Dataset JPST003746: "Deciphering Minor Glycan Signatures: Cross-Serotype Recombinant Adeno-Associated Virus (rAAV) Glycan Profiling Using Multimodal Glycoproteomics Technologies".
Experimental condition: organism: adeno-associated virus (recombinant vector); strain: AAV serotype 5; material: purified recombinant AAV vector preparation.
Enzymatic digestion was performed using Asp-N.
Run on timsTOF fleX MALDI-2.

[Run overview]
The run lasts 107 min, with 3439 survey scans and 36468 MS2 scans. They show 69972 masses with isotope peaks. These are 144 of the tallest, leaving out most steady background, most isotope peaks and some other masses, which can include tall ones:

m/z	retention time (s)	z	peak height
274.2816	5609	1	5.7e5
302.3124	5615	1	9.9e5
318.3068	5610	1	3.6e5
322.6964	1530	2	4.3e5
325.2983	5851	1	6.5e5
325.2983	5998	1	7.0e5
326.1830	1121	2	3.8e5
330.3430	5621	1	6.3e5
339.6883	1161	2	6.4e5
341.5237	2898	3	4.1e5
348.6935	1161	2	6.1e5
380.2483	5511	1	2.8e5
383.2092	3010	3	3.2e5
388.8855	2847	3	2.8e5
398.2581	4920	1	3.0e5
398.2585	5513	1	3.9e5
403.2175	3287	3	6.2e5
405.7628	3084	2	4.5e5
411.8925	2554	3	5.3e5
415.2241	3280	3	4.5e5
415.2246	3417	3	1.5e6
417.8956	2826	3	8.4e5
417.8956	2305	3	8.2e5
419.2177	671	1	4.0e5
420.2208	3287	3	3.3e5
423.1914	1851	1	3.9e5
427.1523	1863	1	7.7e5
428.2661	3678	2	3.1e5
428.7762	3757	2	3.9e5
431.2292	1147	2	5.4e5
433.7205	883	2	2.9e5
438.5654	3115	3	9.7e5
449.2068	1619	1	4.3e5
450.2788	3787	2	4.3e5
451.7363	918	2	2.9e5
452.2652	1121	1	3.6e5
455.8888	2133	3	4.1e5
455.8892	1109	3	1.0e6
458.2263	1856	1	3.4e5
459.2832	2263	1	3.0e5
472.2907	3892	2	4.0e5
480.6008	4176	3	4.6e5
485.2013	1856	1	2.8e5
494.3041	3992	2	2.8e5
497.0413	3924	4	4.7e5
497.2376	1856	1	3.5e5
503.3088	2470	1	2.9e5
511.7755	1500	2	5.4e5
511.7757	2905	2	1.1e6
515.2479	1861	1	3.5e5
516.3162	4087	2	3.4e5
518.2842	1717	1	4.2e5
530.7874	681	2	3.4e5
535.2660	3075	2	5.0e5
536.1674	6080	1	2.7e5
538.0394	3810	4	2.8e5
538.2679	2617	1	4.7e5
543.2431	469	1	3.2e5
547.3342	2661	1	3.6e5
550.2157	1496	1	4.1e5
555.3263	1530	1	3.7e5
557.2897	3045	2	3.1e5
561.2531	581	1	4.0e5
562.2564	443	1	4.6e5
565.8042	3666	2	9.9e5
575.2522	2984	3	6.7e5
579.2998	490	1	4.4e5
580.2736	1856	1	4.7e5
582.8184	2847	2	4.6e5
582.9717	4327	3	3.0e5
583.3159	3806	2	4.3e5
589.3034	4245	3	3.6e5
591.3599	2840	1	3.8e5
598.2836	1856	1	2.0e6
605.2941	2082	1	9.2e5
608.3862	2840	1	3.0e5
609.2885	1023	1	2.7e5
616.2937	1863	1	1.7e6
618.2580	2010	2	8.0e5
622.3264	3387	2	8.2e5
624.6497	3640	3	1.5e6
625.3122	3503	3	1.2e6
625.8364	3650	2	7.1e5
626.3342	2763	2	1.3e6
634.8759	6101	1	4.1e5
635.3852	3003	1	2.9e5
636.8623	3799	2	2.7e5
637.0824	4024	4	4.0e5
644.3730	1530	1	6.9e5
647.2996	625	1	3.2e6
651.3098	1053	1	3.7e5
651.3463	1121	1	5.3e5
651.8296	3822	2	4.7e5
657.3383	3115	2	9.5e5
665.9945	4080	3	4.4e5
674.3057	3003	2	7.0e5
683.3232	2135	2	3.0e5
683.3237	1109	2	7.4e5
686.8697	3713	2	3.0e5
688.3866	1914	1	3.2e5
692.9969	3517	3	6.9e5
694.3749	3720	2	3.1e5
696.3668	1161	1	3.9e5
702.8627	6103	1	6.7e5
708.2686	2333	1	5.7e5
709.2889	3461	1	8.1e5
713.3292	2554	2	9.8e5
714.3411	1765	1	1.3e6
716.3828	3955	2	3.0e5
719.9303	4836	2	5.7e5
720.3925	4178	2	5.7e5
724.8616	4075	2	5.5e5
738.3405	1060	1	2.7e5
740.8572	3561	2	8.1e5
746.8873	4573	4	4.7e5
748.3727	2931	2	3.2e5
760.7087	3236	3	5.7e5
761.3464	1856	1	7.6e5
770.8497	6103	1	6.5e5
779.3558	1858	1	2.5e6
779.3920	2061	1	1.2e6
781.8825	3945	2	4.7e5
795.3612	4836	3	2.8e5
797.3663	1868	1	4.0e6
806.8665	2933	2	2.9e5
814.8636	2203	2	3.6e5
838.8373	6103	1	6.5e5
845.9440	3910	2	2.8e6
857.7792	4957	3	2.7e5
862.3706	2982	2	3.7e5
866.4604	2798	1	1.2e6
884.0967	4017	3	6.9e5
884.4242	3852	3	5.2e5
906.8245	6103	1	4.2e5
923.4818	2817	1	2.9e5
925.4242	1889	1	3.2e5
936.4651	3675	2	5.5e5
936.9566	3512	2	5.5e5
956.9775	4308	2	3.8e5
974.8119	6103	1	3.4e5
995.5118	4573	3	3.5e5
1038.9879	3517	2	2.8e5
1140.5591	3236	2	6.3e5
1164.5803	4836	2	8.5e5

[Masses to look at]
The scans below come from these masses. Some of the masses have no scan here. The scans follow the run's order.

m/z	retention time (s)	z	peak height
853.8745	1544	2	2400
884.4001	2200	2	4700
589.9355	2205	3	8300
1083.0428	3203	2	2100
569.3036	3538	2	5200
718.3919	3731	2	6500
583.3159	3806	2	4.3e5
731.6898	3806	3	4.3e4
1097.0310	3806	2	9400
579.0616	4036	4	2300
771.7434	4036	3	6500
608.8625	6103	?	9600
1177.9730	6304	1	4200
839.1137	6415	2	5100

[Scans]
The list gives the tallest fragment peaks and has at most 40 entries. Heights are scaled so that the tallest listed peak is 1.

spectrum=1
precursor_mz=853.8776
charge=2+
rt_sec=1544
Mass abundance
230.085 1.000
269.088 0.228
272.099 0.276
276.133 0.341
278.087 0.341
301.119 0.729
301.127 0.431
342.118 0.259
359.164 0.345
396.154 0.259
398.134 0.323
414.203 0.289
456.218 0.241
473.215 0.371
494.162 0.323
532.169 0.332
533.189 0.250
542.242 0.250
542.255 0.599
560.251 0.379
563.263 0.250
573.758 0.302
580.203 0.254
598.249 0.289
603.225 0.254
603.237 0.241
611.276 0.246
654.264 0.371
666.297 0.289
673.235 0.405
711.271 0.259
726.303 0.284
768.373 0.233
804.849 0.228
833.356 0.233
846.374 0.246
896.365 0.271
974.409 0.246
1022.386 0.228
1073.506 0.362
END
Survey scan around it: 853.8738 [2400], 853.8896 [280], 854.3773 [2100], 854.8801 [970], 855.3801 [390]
Best match: DNALQSGNSQESVTEQ
Match probability: 0.90
Annotation:
| m/z | ion |
|---|---|
| 563.263 | y_5 |
| 301.119 | b_3 |
| 414.203 | b_4 |
| 542.255 | b_5 |
| 611.276 | b_6-H2O |

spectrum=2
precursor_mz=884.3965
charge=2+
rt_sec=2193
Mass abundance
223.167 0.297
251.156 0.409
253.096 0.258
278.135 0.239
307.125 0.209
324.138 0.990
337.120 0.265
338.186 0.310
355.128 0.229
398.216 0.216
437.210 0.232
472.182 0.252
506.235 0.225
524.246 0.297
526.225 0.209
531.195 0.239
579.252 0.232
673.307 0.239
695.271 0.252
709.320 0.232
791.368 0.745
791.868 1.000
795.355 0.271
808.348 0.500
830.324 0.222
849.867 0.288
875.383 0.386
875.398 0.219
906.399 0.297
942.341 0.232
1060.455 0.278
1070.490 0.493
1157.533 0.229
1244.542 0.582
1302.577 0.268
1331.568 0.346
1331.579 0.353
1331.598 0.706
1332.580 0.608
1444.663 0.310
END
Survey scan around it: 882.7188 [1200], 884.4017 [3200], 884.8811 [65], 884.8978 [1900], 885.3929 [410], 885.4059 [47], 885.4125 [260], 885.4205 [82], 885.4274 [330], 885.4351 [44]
Best match: DAHLSSSQFSSGSQSSR
Match probability: 0.99
Annotation:
| m/z | ion |
|---|---|
| 795.355 | y_8 |
| 1070.490 | y_10 |
| 1157.533 | y_11 |
| 579.252 | y_11++ |
| 1244.542 | y_12 |
| 1331.579 | y_13 |
| 1444.663 | y_14 |
| 791.368 | y_15++ |
| 437.210 | b_4 |
| 524.246 | b_5 |
| 1060.455 | b_10 |
| 506.235 | b_5-H2O |
| 808.348 | b_8-H2O |
| 875.398 | precursor-H2O++ |
| 791.868 | y_15++ iso1 |

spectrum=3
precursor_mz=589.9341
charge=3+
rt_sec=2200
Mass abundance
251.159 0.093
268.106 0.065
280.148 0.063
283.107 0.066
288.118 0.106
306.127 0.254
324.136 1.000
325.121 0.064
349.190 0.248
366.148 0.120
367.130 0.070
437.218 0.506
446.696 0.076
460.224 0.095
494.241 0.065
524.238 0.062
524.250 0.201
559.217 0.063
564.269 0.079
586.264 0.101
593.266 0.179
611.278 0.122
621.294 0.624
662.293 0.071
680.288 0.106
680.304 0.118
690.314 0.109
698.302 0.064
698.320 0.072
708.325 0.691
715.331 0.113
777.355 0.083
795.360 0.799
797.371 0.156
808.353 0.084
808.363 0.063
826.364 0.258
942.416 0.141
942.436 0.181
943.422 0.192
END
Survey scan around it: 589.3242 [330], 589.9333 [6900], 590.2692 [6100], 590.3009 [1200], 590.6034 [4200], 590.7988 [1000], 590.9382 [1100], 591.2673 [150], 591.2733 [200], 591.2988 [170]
The same neutral mass as scan 2, in a different charge state and at about the same time. Shared peaks include scan 2's b_4, b_5 and y_8.
Best match: DAHLSSSQFSSGSQSSR
Match probability: 0.99
Annotation:
| m/z | ion |
|---|---|
| 564.269 | y_5 |
| 621.294 | y_6 |
| 708.325 | y_7 |
| 795.360 | y_8 |
| 942.436 | y_9 |
| 324.136 | b_3 |
| 437.218 | b_4 |
| 524.250 | b_5 |
| 611.278 | b_6 |
| 698.302 | b_7 |
| 826.364 | b_8 |
| 460.224 | y_4-NH3 |
| 690.314 | y_7-H2O |
| 777.355 | y_8-H2O |
| 593.266 | b_6-H2O |
| 680.304 | b_7-H2O |
| 808.363 | b_8-H2O |

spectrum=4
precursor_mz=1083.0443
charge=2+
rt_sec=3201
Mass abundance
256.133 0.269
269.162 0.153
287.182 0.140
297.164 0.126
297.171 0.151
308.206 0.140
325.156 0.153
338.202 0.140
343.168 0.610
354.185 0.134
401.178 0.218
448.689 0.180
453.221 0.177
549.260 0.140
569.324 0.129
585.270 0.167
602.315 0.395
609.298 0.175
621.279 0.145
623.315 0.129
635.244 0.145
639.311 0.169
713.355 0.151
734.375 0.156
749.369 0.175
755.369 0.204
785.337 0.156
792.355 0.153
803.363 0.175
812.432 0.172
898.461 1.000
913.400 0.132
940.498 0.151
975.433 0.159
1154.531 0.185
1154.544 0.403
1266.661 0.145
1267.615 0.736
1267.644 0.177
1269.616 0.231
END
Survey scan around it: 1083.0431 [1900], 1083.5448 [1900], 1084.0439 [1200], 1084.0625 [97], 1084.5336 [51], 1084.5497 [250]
Best match: AEAGPSGSQQLQIPAQPASSLGA
Match probability: 0.60
Annotation:
| m/z | ion |
|---|---|
| 602.315 | y_7 |
| 898.461 | y_10 |
| 785.337 | b_9 |
| 913.400 | b_10 |
| 1154.544 | b_12 |
| 1267.615 | b_13 |
| 401.178 | int GSQQ |

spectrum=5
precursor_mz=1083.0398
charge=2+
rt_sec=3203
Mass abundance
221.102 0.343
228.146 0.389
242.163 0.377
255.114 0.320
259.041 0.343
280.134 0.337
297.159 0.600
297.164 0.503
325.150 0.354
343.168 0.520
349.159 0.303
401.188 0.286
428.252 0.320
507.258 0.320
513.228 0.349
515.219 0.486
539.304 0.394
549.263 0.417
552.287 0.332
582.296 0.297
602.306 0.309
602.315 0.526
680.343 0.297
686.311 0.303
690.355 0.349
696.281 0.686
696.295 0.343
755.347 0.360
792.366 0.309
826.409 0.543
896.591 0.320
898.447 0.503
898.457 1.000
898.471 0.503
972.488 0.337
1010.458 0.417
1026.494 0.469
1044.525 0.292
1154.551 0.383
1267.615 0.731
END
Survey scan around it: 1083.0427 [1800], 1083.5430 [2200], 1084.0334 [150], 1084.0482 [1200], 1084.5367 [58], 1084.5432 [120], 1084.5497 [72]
Best match: AEAGPSGSQQLQIPAQPASSLGA
Match probability: 0.60
Annotation:
| m/z | ion |
|---|---|
| 602.315 | y_7 |
| 898.457 | y_10 |
| 513.228 | b_6 |
| 1026.494 | b_11 |
| 1154.551 | b_12 |
| 1267.615 | b_13 |

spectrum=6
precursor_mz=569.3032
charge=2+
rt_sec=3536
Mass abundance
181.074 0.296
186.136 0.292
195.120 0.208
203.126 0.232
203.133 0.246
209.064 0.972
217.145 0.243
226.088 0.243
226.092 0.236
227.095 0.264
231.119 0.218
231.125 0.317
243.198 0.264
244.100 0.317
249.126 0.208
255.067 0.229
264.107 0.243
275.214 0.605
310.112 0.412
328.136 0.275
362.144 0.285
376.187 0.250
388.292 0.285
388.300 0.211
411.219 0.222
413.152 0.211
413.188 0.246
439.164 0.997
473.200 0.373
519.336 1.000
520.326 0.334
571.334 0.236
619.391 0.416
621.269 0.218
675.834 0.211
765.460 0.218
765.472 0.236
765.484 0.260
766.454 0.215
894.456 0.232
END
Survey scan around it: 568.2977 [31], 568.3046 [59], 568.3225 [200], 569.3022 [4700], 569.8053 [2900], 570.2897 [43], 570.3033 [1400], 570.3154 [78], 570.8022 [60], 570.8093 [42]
Best match: ENEFVMLKK
Match probability: 0.50
Annotation:
| m/z | ion |
|---|---|
| 388.292 | y_3 |
| 519.336 | y_4 |
| 765.472 | y_6 |

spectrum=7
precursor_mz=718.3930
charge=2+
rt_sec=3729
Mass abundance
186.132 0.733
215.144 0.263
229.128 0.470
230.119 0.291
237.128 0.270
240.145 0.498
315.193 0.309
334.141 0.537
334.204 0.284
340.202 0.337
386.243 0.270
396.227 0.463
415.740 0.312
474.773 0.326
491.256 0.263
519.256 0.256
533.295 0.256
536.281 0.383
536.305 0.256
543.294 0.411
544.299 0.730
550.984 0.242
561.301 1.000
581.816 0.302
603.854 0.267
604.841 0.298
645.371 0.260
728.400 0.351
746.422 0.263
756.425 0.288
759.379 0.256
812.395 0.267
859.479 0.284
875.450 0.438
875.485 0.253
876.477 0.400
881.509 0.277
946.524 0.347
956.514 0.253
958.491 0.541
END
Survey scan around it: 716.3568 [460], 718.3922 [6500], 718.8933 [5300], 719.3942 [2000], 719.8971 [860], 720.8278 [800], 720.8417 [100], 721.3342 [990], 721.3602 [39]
Best match: DLGKFGEKVTQLT
Match probability: 0.60
Annotation:
| m/z | ion |
|---|---|
| 875.485 | y_8 |
| 561.301 | b_5 |
| 875.450 | b_8 |
| 544.299 | y_5-NH3 |
| 396.227 | b_4-H2O |
| 543.294 | b_5-H2O |
| 956.514 | b_9-H2O |
| 334.141 | int FGE |

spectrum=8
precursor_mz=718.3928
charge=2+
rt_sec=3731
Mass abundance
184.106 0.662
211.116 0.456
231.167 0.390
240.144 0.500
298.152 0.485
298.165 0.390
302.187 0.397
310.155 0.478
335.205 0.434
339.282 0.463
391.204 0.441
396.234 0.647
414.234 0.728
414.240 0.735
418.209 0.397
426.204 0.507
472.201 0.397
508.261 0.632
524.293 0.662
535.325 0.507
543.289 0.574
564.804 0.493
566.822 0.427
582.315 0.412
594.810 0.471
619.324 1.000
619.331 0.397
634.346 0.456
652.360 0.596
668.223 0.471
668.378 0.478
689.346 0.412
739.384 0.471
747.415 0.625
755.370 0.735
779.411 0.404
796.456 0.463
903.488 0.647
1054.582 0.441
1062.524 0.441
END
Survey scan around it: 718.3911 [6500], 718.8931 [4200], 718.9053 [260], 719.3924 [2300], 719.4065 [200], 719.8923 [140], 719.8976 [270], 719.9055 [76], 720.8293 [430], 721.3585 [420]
Best match: DLGKFGEKVTQLT
Match probability: 0.45
Not ruled out: AGPAGAARARPEVGR (0.15)
The evidence is split between these peptides.
Annotation for the leading candidate:
| m/z | ion |
|---|---|
| 414.234 | b_4 |
| 566.822 | y_10-H2O++ |
| 652.360 | y_12-NH3++ |
| 543.289 | b_5-H2O |

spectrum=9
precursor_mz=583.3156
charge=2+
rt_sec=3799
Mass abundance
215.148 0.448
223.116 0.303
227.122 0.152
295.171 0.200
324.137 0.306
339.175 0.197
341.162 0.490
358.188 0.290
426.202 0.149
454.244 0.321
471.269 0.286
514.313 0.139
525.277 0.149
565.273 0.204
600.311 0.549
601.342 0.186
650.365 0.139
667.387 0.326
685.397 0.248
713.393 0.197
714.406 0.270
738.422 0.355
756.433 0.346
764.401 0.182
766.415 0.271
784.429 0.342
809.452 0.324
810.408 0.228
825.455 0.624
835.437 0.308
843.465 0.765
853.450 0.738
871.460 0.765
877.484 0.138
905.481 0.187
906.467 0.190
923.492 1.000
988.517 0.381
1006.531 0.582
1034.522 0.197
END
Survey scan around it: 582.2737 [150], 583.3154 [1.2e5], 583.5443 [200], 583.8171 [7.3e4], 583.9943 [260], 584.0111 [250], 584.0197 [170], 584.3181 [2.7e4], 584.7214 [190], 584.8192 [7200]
Best match: ELNSRLASYL
Match probability: 0.99
Annotation:
| m/z | ion |
|---|---|
| 809.452 | y_7 |
| 923.492 | y_8 |
| 600.311 | b_5 |
| 713.393 | b_6 |
| 784.429 | b_7 |
| 871.460 | b_8 |
| 1034.522 | b_9 |
| 905.481 | y_8-H2O |
| 906.467 | y_8-NH3 |
| 426.202 | b_4-H2O |
| 766.415 | b_7-H2O |
| 853.450 | b_8-H2O |
| 685.397 | a_6 |
| 756.433 | a_7 |
| 843.465 | a_8 |
| 1006.531 | a_9 |
| 471.269 | int LNSR |

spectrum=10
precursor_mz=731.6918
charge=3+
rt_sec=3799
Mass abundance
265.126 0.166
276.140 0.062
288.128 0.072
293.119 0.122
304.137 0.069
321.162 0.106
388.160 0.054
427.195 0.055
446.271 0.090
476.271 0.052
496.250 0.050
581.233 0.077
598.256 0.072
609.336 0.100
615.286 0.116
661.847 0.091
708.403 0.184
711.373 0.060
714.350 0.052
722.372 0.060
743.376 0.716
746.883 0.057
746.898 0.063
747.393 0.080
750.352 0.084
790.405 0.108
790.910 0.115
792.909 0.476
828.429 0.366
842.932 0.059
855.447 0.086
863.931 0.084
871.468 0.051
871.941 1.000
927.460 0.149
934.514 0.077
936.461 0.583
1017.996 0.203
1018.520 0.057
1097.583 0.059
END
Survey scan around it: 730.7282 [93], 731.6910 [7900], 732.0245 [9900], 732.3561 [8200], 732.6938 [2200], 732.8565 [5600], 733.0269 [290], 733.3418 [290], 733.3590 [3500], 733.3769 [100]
Best match: GTYESAVGNAESRYVLTGRY
Match probability: 0.99
Annotation:
| m/z | ion |
|---|---|
| 496.250 | y_4 |
| 609.336 | y_5 |
| 708.403 | y_6 |
| 871.468 | y_7 |
| 743.376 | y_13++ |
| 792.909 | y_14++ |
| 828.429 | y_15++ |
| 871.941 | y_16++ |
| 936.461 | y_17++ |
| 1017.996 | y_18++ |
| 1097.583 | y_9-NH3 |
| 927.460 | y_17-H2O++ |

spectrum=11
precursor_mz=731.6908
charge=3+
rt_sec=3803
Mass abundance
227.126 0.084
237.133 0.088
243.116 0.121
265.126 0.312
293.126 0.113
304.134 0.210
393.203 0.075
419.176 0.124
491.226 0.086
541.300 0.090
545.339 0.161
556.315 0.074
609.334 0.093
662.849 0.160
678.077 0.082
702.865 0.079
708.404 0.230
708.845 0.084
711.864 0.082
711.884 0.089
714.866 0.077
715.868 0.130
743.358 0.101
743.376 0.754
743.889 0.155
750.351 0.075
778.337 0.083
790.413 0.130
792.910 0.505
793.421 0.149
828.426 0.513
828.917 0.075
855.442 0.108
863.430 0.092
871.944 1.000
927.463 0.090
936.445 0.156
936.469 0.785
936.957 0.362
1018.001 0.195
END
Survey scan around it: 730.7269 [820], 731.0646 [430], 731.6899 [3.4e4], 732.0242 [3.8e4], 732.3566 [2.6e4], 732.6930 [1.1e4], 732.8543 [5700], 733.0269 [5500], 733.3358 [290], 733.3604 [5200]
Same precursor as scan 10 and at about the same time. Recurring here: that scan's y_5, y_6, y_13++, y_14++, y_15++, y_16++, y_17++ and y_18++.
Best match: GTYESAVGNAESRYVLTGRY
Match probability: 0.90
Annotation:
| m/z | ion |
|---|---|
| 609.334 | y_5 |
| 708.404 | y_6 |
| 714.866 | y_12++ |
| 743.376 | y_13++ |
| 792.910 | y_14++ |
| 828.426 | y_15++ |
| 871.944 | y_16++ |
| 936.469 | y_17++ |
| 1018.001 | y_18++ |
| 863.430 | y_16-NH3++ |
| 927.463 | y_17-H2O++ |

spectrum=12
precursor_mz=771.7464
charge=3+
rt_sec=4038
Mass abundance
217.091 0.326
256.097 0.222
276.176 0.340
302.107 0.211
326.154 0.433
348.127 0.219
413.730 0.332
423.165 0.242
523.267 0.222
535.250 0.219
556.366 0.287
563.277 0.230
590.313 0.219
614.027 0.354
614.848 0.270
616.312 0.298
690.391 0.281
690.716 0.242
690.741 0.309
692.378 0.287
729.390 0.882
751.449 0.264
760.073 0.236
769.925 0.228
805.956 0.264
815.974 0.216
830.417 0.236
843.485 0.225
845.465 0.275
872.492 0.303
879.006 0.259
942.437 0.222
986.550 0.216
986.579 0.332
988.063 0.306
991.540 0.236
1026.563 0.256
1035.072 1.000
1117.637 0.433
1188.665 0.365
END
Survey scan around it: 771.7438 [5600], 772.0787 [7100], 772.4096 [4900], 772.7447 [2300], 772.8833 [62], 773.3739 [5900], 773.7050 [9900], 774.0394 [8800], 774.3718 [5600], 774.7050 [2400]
Best match: DEPNNLNSKIAFKIIRQEPS
Match probability: 0.90
Annotation:
| m/z | ion |
|---|---|
| 616.312 | y_5 |
| 729.390 | y_6 |
| 1117.637 | y_9 |
| 1188.665 | y_10 |
| 815.974 | y_14++ |
| 872.492 | y_15++ |
| 986.550 | y_17++ |
| 1035.072 | y_18++ |
| 563.277 | b_10++ |
| 991.540 | b_17++ |
| 1026.563 | y_18-NH3++ |

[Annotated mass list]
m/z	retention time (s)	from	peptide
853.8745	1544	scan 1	DNALQSGNSQESVTEQ
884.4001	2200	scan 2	DAHLSSSQFSSGSQSSR
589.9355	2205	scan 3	DAHLSSSQFSSGSQSSR
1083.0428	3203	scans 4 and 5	AEAGPSGSQQLQIPAQPASSLGA (uncertain)
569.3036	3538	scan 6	ENEFVMLKK (uncertain)
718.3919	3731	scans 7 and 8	DLGKFGEKVTQLT (uncertain)
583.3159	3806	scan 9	ELNSRLASYL
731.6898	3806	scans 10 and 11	GTYESAVGNAESRYVLTGRY
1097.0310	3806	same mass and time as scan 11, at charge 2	GTYESAVGNAESRYVLTGRY
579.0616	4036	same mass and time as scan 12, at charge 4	DEPNNLNSKIAFKIIRQEPS
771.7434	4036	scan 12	DEPNNLNSKIAFKIIRQEPS
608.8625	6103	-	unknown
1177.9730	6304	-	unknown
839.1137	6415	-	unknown